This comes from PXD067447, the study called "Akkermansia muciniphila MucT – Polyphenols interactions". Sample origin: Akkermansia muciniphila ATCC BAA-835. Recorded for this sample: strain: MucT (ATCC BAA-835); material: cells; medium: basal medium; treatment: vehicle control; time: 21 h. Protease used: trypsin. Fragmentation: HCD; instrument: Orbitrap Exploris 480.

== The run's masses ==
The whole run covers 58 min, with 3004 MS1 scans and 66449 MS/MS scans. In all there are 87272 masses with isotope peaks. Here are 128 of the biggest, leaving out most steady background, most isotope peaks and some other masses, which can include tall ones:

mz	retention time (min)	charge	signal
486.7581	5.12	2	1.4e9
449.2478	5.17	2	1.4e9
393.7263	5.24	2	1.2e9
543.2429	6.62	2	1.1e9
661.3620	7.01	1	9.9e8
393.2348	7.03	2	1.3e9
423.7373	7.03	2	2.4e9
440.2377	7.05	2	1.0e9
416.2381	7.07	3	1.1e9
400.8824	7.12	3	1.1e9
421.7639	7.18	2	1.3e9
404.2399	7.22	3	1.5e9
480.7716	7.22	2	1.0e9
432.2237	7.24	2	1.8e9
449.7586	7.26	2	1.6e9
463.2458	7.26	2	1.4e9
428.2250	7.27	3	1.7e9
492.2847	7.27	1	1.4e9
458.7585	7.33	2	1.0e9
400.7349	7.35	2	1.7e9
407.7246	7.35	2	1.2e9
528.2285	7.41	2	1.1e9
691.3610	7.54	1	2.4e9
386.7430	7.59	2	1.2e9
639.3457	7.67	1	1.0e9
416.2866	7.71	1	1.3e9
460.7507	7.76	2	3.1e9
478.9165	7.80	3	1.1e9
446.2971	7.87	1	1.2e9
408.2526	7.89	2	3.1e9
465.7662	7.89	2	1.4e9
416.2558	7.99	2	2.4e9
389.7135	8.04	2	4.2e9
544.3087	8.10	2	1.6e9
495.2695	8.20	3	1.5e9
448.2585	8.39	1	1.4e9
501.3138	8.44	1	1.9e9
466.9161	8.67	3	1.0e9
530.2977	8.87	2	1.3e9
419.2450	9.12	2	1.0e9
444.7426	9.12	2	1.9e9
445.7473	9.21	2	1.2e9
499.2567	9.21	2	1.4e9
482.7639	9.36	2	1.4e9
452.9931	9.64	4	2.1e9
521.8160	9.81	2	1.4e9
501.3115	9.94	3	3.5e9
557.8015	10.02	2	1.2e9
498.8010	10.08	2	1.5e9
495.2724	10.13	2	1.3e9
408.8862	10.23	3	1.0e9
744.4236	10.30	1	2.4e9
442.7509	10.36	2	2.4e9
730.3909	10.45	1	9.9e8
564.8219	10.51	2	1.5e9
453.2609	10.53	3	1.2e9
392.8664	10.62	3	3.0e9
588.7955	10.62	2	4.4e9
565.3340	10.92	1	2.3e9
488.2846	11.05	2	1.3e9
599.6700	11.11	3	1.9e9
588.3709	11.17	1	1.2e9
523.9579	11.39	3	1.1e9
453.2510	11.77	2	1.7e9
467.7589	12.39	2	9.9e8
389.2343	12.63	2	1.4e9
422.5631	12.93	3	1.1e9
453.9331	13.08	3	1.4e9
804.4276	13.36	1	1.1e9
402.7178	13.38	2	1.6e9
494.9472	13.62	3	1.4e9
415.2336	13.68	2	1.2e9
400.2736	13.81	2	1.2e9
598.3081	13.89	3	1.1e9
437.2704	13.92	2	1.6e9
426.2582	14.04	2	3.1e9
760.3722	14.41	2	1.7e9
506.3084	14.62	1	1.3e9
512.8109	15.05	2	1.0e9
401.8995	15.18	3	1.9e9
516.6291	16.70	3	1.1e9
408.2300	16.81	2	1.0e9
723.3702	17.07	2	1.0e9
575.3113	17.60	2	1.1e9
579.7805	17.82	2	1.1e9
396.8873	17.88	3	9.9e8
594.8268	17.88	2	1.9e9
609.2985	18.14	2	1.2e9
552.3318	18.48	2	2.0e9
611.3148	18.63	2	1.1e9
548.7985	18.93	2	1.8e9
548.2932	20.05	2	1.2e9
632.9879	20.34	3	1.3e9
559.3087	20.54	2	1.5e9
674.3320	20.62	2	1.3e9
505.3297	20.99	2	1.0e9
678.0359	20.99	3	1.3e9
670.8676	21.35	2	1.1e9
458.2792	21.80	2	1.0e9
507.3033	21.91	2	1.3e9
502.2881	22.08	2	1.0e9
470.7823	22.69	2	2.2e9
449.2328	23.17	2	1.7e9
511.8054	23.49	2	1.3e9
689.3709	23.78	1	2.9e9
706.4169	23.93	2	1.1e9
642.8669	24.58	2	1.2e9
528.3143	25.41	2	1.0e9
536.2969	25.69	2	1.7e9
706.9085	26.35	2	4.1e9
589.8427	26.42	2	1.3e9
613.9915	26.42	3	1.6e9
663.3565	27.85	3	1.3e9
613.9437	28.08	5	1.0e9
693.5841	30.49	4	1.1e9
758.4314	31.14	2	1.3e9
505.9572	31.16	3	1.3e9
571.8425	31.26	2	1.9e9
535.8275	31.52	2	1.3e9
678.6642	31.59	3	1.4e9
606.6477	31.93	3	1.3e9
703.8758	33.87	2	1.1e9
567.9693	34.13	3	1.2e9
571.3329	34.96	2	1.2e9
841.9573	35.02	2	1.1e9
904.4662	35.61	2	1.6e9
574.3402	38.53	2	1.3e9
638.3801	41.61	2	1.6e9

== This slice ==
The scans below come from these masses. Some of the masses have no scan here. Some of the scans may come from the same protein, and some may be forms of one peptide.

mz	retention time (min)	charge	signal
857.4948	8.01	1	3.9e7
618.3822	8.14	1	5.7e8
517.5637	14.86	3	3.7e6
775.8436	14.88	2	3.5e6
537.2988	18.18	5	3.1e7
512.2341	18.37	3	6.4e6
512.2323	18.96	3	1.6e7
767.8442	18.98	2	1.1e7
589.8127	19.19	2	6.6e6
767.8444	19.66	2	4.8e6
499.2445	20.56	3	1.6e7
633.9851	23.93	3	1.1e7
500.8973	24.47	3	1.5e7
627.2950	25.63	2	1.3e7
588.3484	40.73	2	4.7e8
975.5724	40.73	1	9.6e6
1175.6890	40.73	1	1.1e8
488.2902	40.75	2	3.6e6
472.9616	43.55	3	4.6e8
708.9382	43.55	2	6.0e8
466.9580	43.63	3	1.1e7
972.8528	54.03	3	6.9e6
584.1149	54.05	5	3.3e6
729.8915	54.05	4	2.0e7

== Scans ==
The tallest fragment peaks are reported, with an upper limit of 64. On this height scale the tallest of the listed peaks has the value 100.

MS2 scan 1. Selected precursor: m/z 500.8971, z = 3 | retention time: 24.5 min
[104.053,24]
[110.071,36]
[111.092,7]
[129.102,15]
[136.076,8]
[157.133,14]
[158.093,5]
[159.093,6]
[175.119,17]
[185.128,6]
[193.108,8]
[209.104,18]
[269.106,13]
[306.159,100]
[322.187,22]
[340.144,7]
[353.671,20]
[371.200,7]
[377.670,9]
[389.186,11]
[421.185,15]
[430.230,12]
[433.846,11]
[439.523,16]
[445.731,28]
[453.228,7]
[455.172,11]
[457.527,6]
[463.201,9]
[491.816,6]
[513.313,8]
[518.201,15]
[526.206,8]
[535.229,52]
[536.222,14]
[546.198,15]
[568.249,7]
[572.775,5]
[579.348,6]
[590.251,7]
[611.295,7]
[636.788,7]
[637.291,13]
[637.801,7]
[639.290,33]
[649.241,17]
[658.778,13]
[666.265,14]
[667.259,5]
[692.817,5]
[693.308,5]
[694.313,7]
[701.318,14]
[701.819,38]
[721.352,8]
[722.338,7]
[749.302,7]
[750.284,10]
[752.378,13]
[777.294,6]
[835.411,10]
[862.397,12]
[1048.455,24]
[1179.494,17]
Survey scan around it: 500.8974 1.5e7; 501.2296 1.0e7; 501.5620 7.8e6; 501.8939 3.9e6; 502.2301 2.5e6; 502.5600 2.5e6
Ranked matches:
  IAHMGELT[-18.0106]MNDMR (0.90)
Source protein: Alanine--glyoxylate transaminase (Amuc_0703, B2UQ05)
Fragment ions: {"175.119": "y1", "306.159": "y2", "421.185": "y3", "535.229": "y4", "666.265": "y5", "749.302": "y6", "862.397": "y7", "1048.455": "y9", "1179.494": "y10", "590.251": "y10^2", "658.778": "y11^2", "439.523": "y11^3", "463.201": "y12^3", "185.128": "b2", "322.187": "b3", "453.228": "b4", "639.290": "b6", "752.378": "b7", "835.411": "b8", "158.093": "y1-17", "518.201": "y4-17", "649.241": "y5-17", "157.133": "a2", "611.295": "a6", "209.104": "internal-AH", "269.106": "internal-HM", "340.144": "internal-AHM", "455.172": "internal-HMGE", "104.053": "imm(M)", "110.071": "imm(H)"}

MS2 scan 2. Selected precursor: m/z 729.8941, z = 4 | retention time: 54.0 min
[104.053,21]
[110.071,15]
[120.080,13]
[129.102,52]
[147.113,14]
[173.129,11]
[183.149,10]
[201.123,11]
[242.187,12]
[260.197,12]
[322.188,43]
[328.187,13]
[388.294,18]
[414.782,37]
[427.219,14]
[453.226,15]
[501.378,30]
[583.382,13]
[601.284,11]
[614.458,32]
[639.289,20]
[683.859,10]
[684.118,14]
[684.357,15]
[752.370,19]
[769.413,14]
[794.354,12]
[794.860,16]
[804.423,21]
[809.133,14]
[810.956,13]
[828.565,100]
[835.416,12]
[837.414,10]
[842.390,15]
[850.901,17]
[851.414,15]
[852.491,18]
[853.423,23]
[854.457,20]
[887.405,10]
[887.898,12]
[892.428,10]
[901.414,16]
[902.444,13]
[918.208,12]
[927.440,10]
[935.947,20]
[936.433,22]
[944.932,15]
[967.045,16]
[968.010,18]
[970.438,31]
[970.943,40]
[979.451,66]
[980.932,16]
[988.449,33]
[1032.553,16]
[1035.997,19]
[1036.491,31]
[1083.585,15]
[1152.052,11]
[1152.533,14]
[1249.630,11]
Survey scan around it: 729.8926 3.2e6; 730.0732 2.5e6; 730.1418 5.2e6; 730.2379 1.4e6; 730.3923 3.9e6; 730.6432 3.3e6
Relative to scan 1, this peptide measures about 1415.88 Da heavier. Recurring here: scan 1's b3, b4, b6 and b7.
Ranked matches:
  IAHMGELTMNDMRSITSSIVDILKLK (0.90)
Source protein: Alanine--glyoxylate transaminase (Amuc_0703, B2UQ05)
Fragment ions: {"147.113": "y1", "260.197": "y2", "388.294": "y3", "501.378": "y4", "614.458": "y5", "828.565": "y7", "414.782": "y7^2", "852.491": "y15^2", "967.045": "y17^2", "1032.553": "y18^2", "683.859": "y24^4", "322.188": "b3", "453.226": "b4", "639.289": "b6", "752.370": "b7", "853.423": "b8", "427.219": "b8^2", "794.354": "b14^2", "850.901": "b15^2", "901.414": "b16^2", "601.284": "b16^3", "944.932": "b17^2", "988.449": "b18^2", "1152.052": "b21^2", "129.102": "y1-18", "242.187": "y2-18", "835.416": "b8-18", "842.390": "b15-17^2", "892.428": "b16-18^2", "935.947": "b17-18^2", "936.433": "b17-17^2", "979.451": "b18-18^2", "1035.997": "b19-18^2", "1036.491": "b19-17^2", "173.129": "internal-SI-28", "201.123": "internal-SI", "328.187": "internal-IVD", "104.053": "imm(M)", "110.071": "imm(H)", "794.860": "b14^2+i"}

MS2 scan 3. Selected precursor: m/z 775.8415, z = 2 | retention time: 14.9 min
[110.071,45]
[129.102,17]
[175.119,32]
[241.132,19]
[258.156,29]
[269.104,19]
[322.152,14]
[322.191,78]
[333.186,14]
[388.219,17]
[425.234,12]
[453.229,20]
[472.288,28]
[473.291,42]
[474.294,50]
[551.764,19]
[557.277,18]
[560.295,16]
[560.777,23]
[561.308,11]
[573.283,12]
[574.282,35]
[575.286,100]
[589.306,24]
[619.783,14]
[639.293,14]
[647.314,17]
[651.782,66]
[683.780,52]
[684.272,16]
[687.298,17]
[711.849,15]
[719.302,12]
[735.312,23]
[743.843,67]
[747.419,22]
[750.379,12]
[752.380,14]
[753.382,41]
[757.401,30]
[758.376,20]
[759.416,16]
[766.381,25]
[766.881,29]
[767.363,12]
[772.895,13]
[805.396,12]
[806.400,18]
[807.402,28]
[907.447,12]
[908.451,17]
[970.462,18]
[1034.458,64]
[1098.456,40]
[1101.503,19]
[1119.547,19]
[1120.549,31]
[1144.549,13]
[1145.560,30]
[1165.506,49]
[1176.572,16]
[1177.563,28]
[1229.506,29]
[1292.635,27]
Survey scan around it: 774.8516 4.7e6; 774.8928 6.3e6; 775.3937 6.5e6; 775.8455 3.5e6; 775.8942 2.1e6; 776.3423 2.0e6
Compared with scan 1, the neutral mass is about 50.00 Da heavier. Shared peaks include scan 1's b3, b4, b6, b7 and y1. Moved by the same mass, divided by the ion's charge: scan 1's y9 to 1098.456, y11^2 to 683.780.
Ranked matches:
  IAHMGELTM[+15.9949]NDM[+15.9949]R (0.99)
Source protein: Alanine--glyoxylate transaminase (Amuc_0703, B2UQ05)
Fragment ions: {"175.119": "y1", "322.152": "y2", "1098.456": "y9", "683.780": "y11^2", "719.302": "y12^2", "322.191": "b3", "453.229": "b4", "639.293": "b6", "752.380": "b7", "258.156": "y2-64", "735.312": "y6-64", "1034.458": "y9-64", "1165.506": "y10-64", "651.782": "y11-64^2", "687.298": "y12-64^2", "425.234": "a4", "743.843": "prec-64^2", "110.071": "imm(H)"}

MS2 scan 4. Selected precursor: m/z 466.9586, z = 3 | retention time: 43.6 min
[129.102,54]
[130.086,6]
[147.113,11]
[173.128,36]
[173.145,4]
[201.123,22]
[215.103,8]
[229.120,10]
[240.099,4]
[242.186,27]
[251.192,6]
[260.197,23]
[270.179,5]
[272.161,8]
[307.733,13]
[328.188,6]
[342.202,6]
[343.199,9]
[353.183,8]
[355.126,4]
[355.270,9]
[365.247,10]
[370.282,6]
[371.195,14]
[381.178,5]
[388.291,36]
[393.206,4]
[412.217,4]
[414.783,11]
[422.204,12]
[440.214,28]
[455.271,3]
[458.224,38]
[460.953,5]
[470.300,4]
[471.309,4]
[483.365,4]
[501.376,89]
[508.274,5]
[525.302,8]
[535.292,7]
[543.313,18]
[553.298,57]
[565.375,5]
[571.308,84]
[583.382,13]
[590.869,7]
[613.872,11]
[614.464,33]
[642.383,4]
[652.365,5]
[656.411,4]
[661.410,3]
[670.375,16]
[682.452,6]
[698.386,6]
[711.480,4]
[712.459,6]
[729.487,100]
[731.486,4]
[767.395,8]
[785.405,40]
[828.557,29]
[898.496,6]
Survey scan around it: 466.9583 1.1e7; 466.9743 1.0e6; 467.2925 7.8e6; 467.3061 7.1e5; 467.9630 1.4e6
Ranked matches:
  SIT[-18.0106]SSIVDILKLK (0.50)
  SITS[-18.0106]SIVDILKLK (0.30)
  SITSS[-18.0106]IVDILKLK (0.10)
The doubt is over which residue is modified.
Source protein: Alanine--glyoxylate transaminase (Amuc_0703, B2UQ05)
Fragment ions, taking the likeliest candidate: {"147.113": "y1", "260.197": "y2", "388.291": "y3", "501.376": "y4", "251.192": "y4^2", "614.464": "y5", "307.733": "y5^2", "729.487": "y6", "365.247": "y6^2", "828.557": "y7", "414.783": "y7^2", "656.411": "y12^2", "201.123": "b2", "371.195": "b4", "458.224": "b5", "571.308": "b6", "670.375": "b7", "785.405": "b8", "898.496": "b9", "129.102": "y1-18", "130.086": "y1-17", "242.186": "y2-18", "370.282": "y3-18", "483.365": "y4-18", "711.480": "y6-18", "712.459": "y6-17", "590.869": "y11-18^2", "353.183": "b4-18", "440.214": "b5-18", "553.298": "b6-18", "652.365": "b7-18", "767.395": "b8-18", "173.128": "a2", "343.199": "a4", "543.313": "a6", "642.383": "a7", "460.953": "prec-18^3", "215.103": "internal-VD", "229.120": "internal-DI", "328.188": "internal-IVD", "342.202": "internal-DIL", "355.270": "internal-ILK", "470.300": "internal-DILK"}

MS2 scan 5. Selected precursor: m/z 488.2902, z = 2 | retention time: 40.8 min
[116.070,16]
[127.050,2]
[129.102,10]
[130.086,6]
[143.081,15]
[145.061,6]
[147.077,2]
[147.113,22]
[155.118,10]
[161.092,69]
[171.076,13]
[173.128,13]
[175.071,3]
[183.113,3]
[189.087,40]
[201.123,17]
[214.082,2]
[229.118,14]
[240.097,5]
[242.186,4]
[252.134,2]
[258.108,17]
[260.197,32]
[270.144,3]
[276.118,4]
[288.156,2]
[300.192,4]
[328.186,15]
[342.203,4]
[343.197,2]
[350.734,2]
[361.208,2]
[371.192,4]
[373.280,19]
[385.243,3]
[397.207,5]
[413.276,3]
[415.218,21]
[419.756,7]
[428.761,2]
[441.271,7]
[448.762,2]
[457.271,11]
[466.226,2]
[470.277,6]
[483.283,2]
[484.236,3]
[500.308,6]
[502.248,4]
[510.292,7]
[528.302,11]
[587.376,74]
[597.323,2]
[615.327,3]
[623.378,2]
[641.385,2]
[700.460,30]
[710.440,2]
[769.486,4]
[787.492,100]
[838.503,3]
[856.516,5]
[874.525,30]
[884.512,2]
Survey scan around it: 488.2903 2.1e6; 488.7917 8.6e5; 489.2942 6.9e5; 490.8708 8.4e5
Ranked matches:
  TSSIVDILK (0.99)
Source protein: Alanine--glyoxylate transaminase (Amuc_0703, B2UQ05)
Fragment ions: {"147.113": "y1", "260.197": "y2", "373.280": "y3", "587.376": "y5", "700.460": "y6", "350.734": "y6^2", "787.492": "y7", "874.525": "y8", "189.087": "b2", "276.118": "b3", "129.102": "y1-18", "130.086": "y1-17", "242.186": "y2-18", "769.486": "y7-18", "385.243": "y7-18^2", "856.516": "y8-18", "428.761": "y8-18^2", "171.076": "b2-18", "258.108": "b3-18", "371.192": "b4-18", "161.092": "a2", "147.077": "internal-SS-28", "173.128": "internal-SI-28", "175.071": "internal-SS", "183.113": "internal-SI-18", "201.123": "internal-SI", "229.118": "internal-DI", "270.144": "internal-SSI-18", "288.156": "internal-SSI", "300.192": "internal-SIV", "328.186": "internal-IVD", "342.203": "internal-DIL", "415.218": "internal-SIVD", "441.271": "internal-IVDI"}

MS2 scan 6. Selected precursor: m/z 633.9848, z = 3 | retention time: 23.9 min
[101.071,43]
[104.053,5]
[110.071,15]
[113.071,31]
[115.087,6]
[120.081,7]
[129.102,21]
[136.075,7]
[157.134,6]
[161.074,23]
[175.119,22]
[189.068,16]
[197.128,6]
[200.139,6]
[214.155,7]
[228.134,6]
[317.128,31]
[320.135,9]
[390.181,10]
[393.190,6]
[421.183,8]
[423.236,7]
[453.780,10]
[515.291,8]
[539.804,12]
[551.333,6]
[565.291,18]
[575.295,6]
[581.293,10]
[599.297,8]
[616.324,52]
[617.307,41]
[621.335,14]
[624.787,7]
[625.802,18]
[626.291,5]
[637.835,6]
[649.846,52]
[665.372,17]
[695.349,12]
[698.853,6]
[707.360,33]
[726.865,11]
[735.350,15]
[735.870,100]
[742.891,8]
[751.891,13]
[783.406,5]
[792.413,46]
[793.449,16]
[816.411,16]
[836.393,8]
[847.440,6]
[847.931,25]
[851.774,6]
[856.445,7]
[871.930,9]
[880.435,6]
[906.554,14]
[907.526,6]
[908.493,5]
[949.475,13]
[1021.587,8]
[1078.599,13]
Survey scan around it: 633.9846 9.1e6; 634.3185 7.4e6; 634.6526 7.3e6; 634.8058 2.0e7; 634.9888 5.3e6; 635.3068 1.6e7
Ranked matches:
  GMQLGN[+0.9840]GYGDLKNKTFR (0.99)
Source protein: Alanine--glyoxylate transaminase (Amuc_0703, B2UQ05)
Fragment ions: {"175.119": "y1", "423.236": "y3", "551.333": "y4", "665.372": "y5", "906.554": "y7", "453.780": "y7^2", "1021.587": "y8", "1078.599": "y9", "539.804": "y9^2", "621.335": "y10^2", "649.846": "y11^2", "707.360": "y12^2", "735.870": "y13^2", "792.413": "y14^2", "856.445": "y15^2", "189.068": "b2", "317.128": "b3", "726.865": "y13-18^2", "783.406": "y14-18^2", "847.440": "y15-18^2", "847.931": "y15-17^2", "161.074": "a2", "101.071": "imm(Q)", "104.053": "imm(M)", "120.081": "imm(F)", "136.075": "imm(Y)"}

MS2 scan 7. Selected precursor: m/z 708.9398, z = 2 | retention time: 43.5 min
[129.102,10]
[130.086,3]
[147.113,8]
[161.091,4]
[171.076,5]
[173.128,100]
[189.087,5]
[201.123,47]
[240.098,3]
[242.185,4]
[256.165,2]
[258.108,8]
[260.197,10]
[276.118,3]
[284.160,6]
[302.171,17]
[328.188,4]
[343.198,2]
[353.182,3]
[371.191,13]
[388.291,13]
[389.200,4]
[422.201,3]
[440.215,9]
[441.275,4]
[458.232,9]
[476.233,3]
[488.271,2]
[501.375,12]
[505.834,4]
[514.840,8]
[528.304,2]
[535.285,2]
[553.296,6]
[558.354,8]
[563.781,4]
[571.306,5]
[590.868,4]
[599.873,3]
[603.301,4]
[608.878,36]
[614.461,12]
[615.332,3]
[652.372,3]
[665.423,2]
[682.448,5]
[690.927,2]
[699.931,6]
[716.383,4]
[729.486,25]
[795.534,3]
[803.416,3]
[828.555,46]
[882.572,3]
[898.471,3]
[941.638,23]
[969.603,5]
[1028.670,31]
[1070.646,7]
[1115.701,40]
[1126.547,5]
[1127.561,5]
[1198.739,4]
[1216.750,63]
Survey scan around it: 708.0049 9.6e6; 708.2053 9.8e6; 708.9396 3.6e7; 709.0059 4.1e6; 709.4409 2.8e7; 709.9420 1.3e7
Relative to scan 5, this peptide measures about 441.30 Da heavier. Recurring here: scan 5's y1 and y2. Shifted by that mass: scan 5's y5 to 1028.670 (y9 here).
Ranked matches:
  SITSSIVDILKLK (0.99)
Source protein: Alanine--glyoxylate transaminase (Amuc_0703, B2UQ05)
Fragment ions: {"147.113": "y1", "260.197": "y2", "388.291": "y3", "501.375": "y4", "614.461": "y5", "729.486": "y6", "828.555": "y7", "941.638": "y8", "1028.670": "y9", "514.840": "y9^2", "1115.701": "y10", "558.354": "y10^2", "1216.750": "y11", "608.878": "y11^2", "665.423": "y12^2", "201.123": "b2", "302.171": "b3", "389.200": "b4", "476.233": "b5", "803.416": "b8", "129.102": "y1-18", "130.086": "y1-17", "242.185": "y2-18", "505.834": "y9-18^2", "1198.739": "y11-18", "599.873": "y11-18^2", "284.160": "b3-18", "371.191": "b4-18", "571.306": "b6-18", "173.128": "a2", "699.931": "prec-18^2", "161.091": "internal-TS-28", "171.076": "internal-TS-18", "189.087": "internal-TS", "258.108": "internal-TSS-18", "276.118": "internal-TSS", "328.188": "internal-IVD"}

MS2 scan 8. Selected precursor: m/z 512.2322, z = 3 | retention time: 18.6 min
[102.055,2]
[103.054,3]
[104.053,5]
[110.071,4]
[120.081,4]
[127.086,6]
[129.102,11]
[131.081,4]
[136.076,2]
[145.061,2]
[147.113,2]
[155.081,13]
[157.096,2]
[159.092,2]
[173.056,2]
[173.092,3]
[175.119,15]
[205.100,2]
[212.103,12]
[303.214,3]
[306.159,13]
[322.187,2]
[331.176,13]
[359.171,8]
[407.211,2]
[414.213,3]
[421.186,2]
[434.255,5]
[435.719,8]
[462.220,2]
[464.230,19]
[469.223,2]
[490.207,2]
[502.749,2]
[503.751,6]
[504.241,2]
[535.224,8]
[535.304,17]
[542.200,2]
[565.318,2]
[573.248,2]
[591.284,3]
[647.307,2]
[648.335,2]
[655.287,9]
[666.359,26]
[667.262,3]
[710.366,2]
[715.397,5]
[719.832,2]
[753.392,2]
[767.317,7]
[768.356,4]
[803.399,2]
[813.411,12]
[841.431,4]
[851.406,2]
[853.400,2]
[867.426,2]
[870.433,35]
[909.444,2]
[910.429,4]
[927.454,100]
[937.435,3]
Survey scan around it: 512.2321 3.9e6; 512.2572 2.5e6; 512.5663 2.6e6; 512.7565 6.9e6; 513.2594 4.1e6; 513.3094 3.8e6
Compared with scan 3, this peptide measures about 15.99 Da lighter. Shared peaks include that scan's b3 and y1. Moved by the same mass: scan 3's y2 to 306.159.
Ranked matches:
  IAHM[+15.9949]GELTMNDMR (0.99)
Source protein: Alanine--glyoxylate transaminase (Amuc_0703, B2UQ05)
Fragment ions: {"175.119": "y1", "306.159": "y2", "421.186": "y3", "535.224": "y4", "767.317": "y6", "322.187": "b3", "469.223": "b4", "655.287": "b6", "591.284": "b6-64", "851.406": "b8-18", "102.055": "imm(E)", "104.053": "imm(M)", "110.071": "imm(H)"}

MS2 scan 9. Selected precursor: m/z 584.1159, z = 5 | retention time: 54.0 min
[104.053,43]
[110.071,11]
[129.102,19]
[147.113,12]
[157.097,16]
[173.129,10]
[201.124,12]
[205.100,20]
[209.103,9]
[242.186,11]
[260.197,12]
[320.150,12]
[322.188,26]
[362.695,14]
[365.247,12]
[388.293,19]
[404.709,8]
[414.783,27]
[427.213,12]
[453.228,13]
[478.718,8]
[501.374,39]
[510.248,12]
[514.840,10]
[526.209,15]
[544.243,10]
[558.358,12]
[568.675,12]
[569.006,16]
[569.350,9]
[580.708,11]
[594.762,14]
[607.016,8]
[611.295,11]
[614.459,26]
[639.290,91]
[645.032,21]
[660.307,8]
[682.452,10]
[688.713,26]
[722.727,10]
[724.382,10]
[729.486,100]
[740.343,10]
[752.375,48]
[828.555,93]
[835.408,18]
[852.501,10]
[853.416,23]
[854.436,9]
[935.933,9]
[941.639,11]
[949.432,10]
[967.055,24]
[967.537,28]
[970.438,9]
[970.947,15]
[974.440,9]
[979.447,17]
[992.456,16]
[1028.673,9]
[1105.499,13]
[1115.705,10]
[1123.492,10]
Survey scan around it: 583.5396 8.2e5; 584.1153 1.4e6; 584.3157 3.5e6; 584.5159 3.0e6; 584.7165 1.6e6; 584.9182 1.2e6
The same neutral mass as scan 2, at another charge and at about the same time. Shared peaks include scan 2's y2, y3, y4, y5, y7, y7^2, y15^2 and y17^2.
Ranked matches:
  IAHMGELTMNDMRSITSSIVDILKLK (0.99)
Source protein: Alanine--glyoxylate transaminase (Amuc_0703, B2UQ05)
Fragment ions: {"147.113": "y1", "260.197": "y2", "388.293": "y3", "501.374": "y4", "614.459": "y5", "729.486": "y6", "365.247": "y6^2", "828.555": "y7", "414.783": "y7^2", "941.639": "y8", "1028.673": "y9", "514.840": "y9^2", "1115.705": "y10", "558.358": "y10^2", "852.501": "y15^2", "568.675": "y15^3", "607.016": "y16^3", "967.055": "y17^2", "645.032": "y17^3", "688.713": "y18^3", "322.188": "b3", "453.228": "b4", "510.248": "b5", "639.290": "b6", "320.150": "b6^2", "752.375": "b7", "853.416": "b8", "427.213": "b8^2", "129.102": "y1-18", "242.186": "y2-18", "835.408": "b8-18", "935.933": "b17-18^2", "979.447": "b18-18^2", "611.295": "a6", "724.382": "a7", "580.708": "prec-17^5", "173.129": "internal-SI-28", "201.124": "internal-SI", "209.103": "internal-AH", "104.053": "imm(M)", "110.071": "imm(H)", "569.006": "y15^3+i"}

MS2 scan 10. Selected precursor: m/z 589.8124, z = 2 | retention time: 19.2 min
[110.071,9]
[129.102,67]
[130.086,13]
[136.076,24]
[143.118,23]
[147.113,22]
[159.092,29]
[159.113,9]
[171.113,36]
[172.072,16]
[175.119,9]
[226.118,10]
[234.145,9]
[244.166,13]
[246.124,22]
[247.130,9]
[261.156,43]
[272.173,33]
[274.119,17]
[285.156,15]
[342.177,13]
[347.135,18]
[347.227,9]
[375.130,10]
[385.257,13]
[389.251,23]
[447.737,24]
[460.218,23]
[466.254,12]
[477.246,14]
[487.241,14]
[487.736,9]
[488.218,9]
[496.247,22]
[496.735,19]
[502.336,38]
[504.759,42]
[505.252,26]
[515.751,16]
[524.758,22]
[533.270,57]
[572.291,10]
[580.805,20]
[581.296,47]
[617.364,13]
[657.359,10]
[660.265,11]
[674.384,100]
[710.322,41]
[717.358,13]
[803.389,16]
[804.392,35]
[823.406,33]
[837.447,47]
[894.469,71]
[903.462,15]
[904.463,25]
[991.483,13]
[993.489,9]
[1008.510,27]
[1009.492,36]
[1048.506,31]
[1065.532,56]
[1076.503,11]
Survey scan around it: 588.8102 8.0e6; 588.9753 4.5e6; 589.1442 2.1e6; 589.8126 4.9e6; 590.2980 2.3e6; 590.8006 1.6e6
Ranked matches:
  LGNGYGDLKNK (0.99)
Source protein: Alanine--glyoxylate transaminase (Amuc_0703, B2UQ05)
Fragment ions: {"147.113": "y1", "261.156": "y2", "389.251": "y3", "502.336": "y4", "617.364": "y5", "674.384": "y6", "837.447": "y7", "894.469": "y8", "447.737": "y8^2", "1008.510": "y9", "504.759": "y9^2", "1065.532": "y10", "533.270": "y10^2", "171.113": "b2", "285.156": "b3", "342.177": "b4", "129.102": "y1-18", "130.086": "y1-17", "657.359": "y6-17", "991.483": "y9-17", "496.247": "y9-17^2", "1048.506": "y10-17", "524.758": "y10-17^2", "488.218": "b5-17", "660.265": "b7-17", "143.118": "a2", "580.805": "prec-18^2", "581.296": "prec-17^2", "172.072": "internal-GN", "136.076": "imm(Y)"}

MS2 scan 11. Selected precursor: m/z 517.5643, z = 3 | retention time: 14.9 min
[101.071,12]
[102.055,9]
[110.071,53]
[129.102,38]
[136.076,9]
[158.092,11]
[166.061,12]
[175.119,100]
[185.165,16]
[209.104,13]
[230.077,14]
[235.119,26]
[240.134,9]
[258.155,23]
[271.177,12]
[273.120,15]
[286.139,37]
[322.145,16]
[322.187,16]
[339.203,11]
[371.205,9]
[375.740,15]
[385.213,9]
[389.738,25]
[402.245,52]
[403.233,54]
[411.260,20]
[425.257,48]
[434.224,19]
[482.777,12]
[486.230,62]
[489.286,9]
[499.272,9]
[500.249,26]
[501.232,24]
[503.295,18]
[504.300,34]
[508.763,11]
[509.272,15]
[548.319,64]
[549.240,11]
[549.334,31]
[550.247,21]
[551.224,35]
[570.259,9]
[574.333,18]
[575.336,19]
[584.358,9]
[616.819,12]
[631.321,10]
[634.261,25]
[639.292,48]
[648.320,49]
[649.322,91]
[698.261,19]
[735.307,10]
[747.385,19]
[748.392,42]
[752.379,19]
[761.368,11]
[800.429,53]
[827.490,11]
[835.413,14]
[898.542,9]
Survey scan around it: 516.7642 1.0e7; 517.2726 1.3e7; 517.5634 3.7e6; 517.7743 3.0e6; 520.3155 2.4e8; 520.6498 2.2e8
Same neutral mass as scan 3, at another charge and at about the same time. Shared peaks include that scan's b3, b6, b7 and y1.
Ranked matches:
  IAHMGELTM[+15.9949]NDM[+15.9949]R (0.99)
Source protein: Alanine--glyoxylate transaminase (Amuc_0703, B2UQ05)
Fragment ions: {"175.119": "y1", "551.224": "y4", "698.261": "y5", "322.187": "b3", "639.292": "b6", "752.379": "b7", "158.092": "y1-17", "258.155": "y2-64", "634.261": "y5-64", "735.307": "y6-64", "835.413": "b8-18", "549.240": "b10-17^2", "102.055": "imm(E)", "110.071": "imm(H)"}
Probably mixed in: GDLVVDSAEK/2 at m/z 516.76, with b3 286.139, y4 434.224, y6 648.320, y7 747.385

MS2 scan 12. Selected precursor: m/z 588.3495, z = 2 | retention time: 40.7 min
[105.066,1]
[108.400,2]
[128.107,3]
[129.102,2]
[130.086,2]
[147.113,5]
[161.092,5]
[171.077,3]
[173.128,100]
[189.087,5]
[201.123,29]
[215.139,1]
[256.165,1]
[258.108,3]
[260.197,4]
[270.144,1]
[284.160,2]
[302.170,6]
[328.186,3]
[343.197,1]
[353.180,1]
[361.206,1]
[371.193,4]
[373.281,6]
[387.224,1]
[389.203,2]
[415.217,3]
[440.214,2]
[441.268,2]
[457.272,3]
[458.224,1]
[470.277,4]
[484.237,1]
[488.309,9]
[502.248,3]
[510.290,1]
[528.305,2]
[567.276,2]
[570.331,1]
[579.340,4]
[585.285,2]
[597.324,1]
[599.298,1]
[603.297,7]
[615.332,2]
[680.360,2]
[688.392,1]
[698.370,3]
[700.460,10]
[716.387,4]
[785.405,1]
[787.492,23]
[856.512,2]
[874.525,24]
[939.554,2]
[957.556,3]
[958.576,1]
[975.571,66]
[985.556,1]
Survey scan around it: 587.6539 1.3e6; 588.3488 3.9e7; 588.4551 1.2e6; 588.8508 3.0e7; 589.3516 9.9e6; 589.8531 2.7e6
Relative to scan 5, the neutral mass is about 200.12 Da heavier. The two peak together, so the shorter may have broken off the longer in the ion source. Recurring here: that scan's y1, y2, y3, y6, y7 and y8. Moved by the same mass: that scan's b2 to 389.203 (b4 here).
Ranked matches:
  SITSSIVDILK (0.99)
Source protein: Alanine--glyoxylate transaminase (Amuc_0703, B2UQ05)
Fragment ions: {"147.113": "y1", "260.197": "y2", "373.281": "y3", "488.309": "y4", "700.460": "y6", "787.492": "y7", "874.525": "y8", "975.571": "y9", "201.123": "b2", "302.170": "b3", "389.203": "b4", "688.392": "b7", "129.102": "y1-18", "130.086": "y1-17", "856.512": "y8-18", "957.556": "y9-18", "284.160": "b3-18", "371.193": "b4-18", "458.224": "b5-18", "785.405": "b8-18", "173.128": "a2", "361.206": "a4", "579.340": "prec-18^2", "161.092": "internal-TS-28", "171.077": "internal-TS-18", "189.087": "internal-TS", "215.139": "internal-IT", "328.186": "internal-IVD", "387.224": "internal-SSIV", "415.217": "internal-SIVD", "441.268": "internal-IVDI"}

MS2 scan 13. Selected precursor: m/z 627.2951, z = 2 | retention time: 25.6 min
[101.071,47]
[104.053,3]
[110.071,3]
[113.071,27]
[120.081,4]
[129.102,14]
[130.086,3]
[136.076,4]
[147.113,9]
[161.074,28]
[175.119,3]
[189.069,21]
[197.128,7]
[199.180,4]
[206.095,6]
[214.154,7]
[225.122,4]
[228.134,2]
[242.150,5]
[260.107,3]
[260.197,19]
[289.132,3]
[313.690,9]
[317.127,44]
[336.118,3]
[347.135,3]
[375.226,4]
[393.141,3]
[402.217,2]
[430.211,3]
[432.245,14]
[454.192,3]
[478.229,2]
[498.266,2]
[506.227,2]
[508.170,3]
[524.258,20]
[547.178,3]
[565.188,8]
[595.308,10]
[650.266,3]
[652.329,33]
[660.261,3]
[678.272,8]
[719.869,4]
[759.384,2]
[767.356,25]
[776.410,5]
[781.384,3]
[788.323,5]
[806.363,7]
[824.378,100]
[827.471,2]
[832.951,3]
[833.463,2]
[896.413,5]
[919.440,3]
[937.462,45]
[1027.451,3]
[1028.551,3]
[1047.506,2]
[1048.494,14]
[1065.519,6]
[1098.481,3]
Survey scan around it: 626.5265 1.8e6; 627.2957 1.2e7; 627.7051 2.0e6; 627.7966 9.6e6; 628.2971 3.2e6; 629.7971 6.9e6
Relative to scan 6, the neutral mass is about 646.36 Da lighter. Shared peaks include that scan's b2 and b3. Shifted by that mass: that scan's y7 to 260.197 (y2 here), y8 to 375.226 (y3 here), y9 to 432.245 (y4 here).
Ranked matches:
  GMQLGN[+0.9840]GYGDLK (0.99)
Source protein: Alanine--glyoxylate transaminase (Amuc_0703, B2UQ05)
Fragment ions: {"147.113": "y1", "260.197": "y2", "375.226": "y3", "432.245": "y4", "595.308": "y5", "652.329": "y6", "767.356": "y7", "824.378": "y8", "937.462": "y9", "1065.519": "y10", "189.069": "b2", "317.127": "b3", "430.211": "b4", "129.102": "y1-18", "130.086": "y1-17", "806.363": "y8-18", "1047.506": "y10-18", "1048.494": "y10-17", "524.258": "y10-18^2", "161.074": "a2", "289.132": "a3", "402.217": "a4", "214.154": "internal-QL-28", "242.150": "internal-QL", "260.107": "internal-MQ", "336.118": "internal-N[+0.9840]GY", "393.141": "internal-GN[+0.9840]GY", "101.071": "imm(Q)", "104.053": "imm(M)", "136.076": "imm(Y)"}

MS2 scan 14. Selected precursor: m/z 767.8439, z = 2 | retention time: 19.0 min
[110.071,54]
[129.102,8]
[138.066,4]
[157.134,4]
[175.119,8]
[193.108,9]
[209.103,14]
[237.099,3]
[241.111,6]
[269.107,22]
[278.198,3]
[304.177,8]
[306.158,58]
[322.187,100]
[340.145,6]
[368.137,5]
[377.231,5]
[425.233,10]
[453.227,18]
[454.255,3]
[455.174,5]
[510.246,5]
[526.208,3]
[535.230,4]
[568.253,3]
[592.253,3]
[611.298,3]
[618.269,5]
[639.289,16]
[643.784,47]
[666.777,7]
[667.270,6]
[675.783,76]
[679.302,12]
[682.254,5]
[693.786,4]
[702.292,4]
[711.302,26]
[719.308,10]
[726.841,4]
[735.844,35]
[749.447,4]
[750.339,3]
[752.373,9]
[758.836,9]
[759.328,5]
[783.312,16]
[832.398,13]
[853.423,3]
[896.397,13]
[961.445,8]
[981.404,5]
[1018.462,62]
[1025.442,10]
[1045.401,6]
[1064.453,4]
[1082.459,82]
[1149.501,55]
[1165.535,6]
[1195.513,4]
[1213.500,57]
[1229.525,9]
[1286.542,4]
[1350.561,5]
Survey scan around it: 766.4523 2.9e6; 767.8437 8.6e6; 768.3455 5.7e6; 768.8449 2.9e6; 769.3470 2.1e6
Same neutral mass as scan 8, in a different charge state and at about the same time. A modification may sit on another residue here, which would move the fragments between the two sites. The peaks in common include that scan's b3, y1, y2 and y4.
Ranked matches:
  IAHMGELTM[+15.9949]NDMR (0.99)
Source protein: Alanine--glyoxylate transaminase (Amuc_0703, B2UQ05)
Fragment ions: {"175.119": "y1", "306.158": "y2", "535.230": "y4", "783.312": "y6", "896.397": "y7", "1025.442": "y8", "1082.459": "y9", "1213.500": "y10", "1350.561": "y11", "675.783": "y11^2", "711.302": "y12^2", "322.187": "b3", "453.227": "b4", "510.246": "b5", "639.289": "b6", "752.373": "b7", "853.423": "b8", "1229.525": "b11", "618.269": "y5-64", "719.308": "y6-64", "832.398": "y7-64", "961.445": "y8-64", "1018.462": "y9-64", "1064.453": "y9-18", "1149.501": "y10-64", "643.784": "y11-64^2", "666.777": "y11-18^2", "667.270": "y11-17^2", "679.302": "y12-64^2", "702.292": "y12-18^2", "304.177": "b3-18", "1165.535": "b11-64", "157.134": "a2", "425.233": "a4", "611.298": "a6", "735.844": "prec-64^2", "758.836": "prec-18^2", "759.328": "prec-17^2", "209.103": "internal-AH", "241.111": "internal-HM-28", "269.107": "internal-HM", "340.145": "internal-AHM", "455.174": "internal-HMGE", "110.071": "imm(H)"}

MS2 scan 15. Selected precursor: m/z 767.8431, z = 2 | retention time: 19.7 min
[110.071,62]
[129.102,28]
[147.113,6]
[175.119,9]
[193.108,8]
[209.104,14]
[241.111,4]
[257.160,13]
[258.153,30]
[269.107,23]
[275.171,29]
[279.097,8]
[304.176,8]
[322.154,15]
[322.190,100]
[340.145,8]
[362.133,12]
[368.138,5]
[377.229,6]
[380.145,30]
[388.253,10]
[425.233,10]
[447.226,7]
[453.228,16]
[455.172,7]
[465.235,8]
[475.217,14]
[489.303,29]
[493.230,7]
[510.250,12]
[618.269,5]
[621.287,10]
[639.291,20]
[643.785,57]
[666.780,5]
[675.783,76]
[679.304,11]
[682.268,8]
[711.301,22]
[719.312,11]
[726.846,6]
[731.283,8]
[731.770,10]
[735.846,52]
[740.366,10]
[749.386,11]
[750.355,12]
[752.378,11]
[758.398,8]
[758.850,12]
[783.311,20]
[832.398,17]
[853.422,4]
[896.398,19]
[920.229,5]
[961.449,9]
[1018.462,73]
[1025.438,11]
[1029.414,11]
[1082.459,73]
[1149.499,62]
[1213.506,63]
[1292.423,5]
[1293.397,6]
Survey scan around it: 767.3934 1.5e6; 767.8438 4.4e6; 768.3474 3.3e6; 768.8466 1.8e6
Same precursor as scan 14. A modification may sit on another residue here, which would move the fragments between the two sites. Shared peaks include that scan's y1, y6, y7, y8, y9, y10, y11^2 and y12^2.
Ranked matches:
  IAHMGELTMNDM[+15.9949]R (0.98)
Source protein: Alanine--glyoxylate transaminase (Amuc_0703, B2UQ05)
Fragment ions: {"175.119": "y1", "322.154": "y2", "682.268": "y5", "783.311": "y6", "896.398": "y7", "1025.438": "y8", "1082.459": "y9", "1213.506": "y10", "675.783": "y11^2", "711.301": "y12^2", "322.190": "b3", "453.228": "b4", "510.250": "b5", "639.291": "b6", "752.378": "b7", "853.422": "b8", "618.269": "y5-64", "719.312": "y6-64", "832.398": "y7-64", "1018.462": "y9-64", "1149.499": "y10-64", "643.785": "y11-64^2", "666.780": "y11-18^2", "679.304": "y12-64^2", "304.176": "b3-18", "621.287": "b6-18", "425.233": "a4", "735.846": "prec-64^2", "209.104": "internal-AH", "241.111": "internal-HM-28", "269.107": "internal-HM", "340.145": "internal-AHM", "455.172": "internal-HMGE", "110.071": "imm(H)"}

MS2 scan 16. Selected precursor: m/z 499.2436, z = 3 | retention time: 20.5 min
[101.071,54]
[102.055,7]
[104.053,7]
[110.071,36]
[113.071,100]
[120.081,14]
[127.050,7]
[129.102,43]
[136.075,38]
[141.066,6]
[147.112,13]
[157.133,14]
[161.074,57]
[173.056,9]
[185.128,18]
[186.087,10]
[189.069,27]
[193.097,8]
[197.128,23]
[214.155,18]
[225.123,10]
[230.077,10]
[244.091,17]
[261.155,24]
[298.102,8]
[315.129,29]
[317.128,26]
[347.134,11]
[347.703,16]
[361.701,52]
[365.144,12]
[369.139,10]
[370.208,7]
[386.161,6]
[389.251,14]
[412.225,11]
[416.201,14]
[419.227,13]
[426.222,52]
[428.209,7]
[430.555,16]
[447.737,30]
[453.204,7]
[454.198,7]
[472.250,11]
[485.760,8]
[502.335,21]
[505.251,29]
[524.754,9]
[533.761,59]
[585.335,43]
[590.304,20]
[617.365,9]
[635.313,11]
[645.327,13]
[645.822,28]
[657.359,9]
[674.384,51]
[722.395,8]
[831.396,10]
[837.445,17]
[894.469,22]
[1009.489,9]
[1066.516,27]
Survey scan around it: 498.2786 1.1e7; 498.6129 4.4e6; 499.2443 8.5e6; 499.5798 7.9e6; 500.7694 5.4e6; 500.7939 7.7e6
Against scan 13, this peptide measures about 242.13 Da heavier. Shared peaks include that scan's b2, b3 and y1. Shifted by that mass: that scan's y2 to 502.335 (y4 here), y3 to 617.365 (y5 here), y4 to 674.384 (y6 here), y5 to 837.445 (y7 here), y6 to 894.469 (y8 here).
Ranked matches:
  GMQLGN[+0.9840]GYGDLKNK (0.99)
Source protein: Alanine--glyoxylate transaminase (Amuc_0703, B2UQ05)
Fragment ions: {"147.112": "y1", "261.155": "y2", "389.251": "y3", "502.335": "y4", "617.365": "y5", "674.384": "y6", "837.445": "y7", "419.227": "y7^2", "894.469": "y8", "447.737": "y8^2", "1009.489": "y9", "505.251": "y9^2", "1066.516": "y10", "533.761": "y10^2", "590.304": "y11^2", "189.069": "b2", "317.128": "b3", "129.102": "y1-18", "657.359": "y6-17", "524.754": "y10-18^2", "645.327": "y12-18^2", "645.822": "y12-17^2", "161.074": "a2", "173.056": "internal-GN[+0.9840]", "230.077": "internal-GN[+0.9840]G", "101.071": "imm(Q)", "104.053": "imm(M)", "136.075": "imm(Y)"}

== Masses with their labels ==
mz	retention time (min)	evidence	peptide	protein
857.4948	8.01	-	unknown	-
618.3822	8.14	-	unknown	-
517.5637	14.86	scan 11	IAHMGELTM[+15.9949]NDM[+15.9949]R	Alanine--glyoxylate transaminase (B2UQ05)
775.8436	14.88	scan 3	IAHMGELTM[+15.9949]NDM[+15.9949]R	Alanine--glyoxylate transaminase (B2UQ05)
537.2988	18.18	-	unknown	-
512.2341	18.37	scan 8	IAHM[+15.9949]GELTMNDMR	Alanine--glyoxylate transaminase (B2UQ05)
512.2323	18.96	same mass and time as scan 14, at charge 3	IAHMGELTM[+15.9949]NDMR	Alanine--glyoxylate transaminase (B2UQ05)
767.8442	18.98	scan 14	IAHMGELTM[+15.9949]NDMR	Alanine--glyoxylate transaminase (B2UQ05)
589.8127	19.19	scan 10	LGNGYGDLKNK	Alanine--glyoxylate transaminase (B2UQ05)
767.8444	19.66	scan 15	IAHMGELTMNDM[+15.9949]R	Alanine--glyoxylate transaminase (B2UQ05)
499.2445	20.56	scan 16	GMQLGN[+0.9840]GYGDLKNK	Alanine--glyoxylate transaminase (B2UQ05)
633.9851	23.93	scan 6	GMQLGN[+0.9840]GYGDLKNKTFR	Alanine--glyoxylate transaminase (B2UQ05)
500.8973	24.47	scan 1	IAHMGELT[-18.0106]MNDMR	Alanine--glyoxylate transaminase (B2UQ05)
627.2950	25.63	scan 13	GMQLGN[+0.9840]GYGDLK	Alanine--glyoxylate transaminase (B2UQ05)
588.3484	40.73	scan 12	SITSSIVDILK	Alanine--glyoxylate transaminase (B2UQ05)
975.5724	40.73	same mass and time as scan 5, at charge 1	TSSIVDILK	Alanine--glyoxylate transaminase (B2UQ05)
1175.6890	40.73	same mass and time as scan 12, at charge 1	SITSSIVDILK	Alanine--glyoxylate transaminase (B2UQ05)
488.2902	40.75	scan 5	TSSIVDILK	Alanine--glyoxylate transaminase (B2UQ05)
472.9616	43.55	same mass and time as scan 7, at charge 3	SITSSIVDILKLK	Alanine--glyoxylate transaminase (B2UQ05)
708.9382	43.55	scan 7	SITSSIVDILKLK	Alanine--glyoxylate transaminase (B2UQ05)
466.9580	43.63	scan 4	SIT[-18.0106]SSIVDILKLK (site uncertain)	Alanine--glyoxylate transaminase (B2UQ05)
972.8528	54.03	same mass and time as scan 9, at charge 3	IAHMGELTMNDMRSITSSIVDILKLK	Alanine--glyoxylate transaminase (B2UQ05)
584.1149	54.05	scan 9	IAHMGELTMNDMRSITSSIVDILKLK	Alanine--glyoxylate transaminase (B2UQ05)
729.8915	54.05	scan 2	IAHMGELTMNDMRSITSSIVDILKLK	Alanine--glyoxylate transaminase (B2UQ05)

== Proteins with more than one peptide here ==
- Scans 1, 2, 3, 4, 5, 6, 7, 8, 9, 10, 11, 12, 13, 14, 15 and 16: 9 peptides of Alanine--glyoxylate transaminase (Amuc_0703, B2UQ05). These scans cover residues 315-357 of its 357 residues.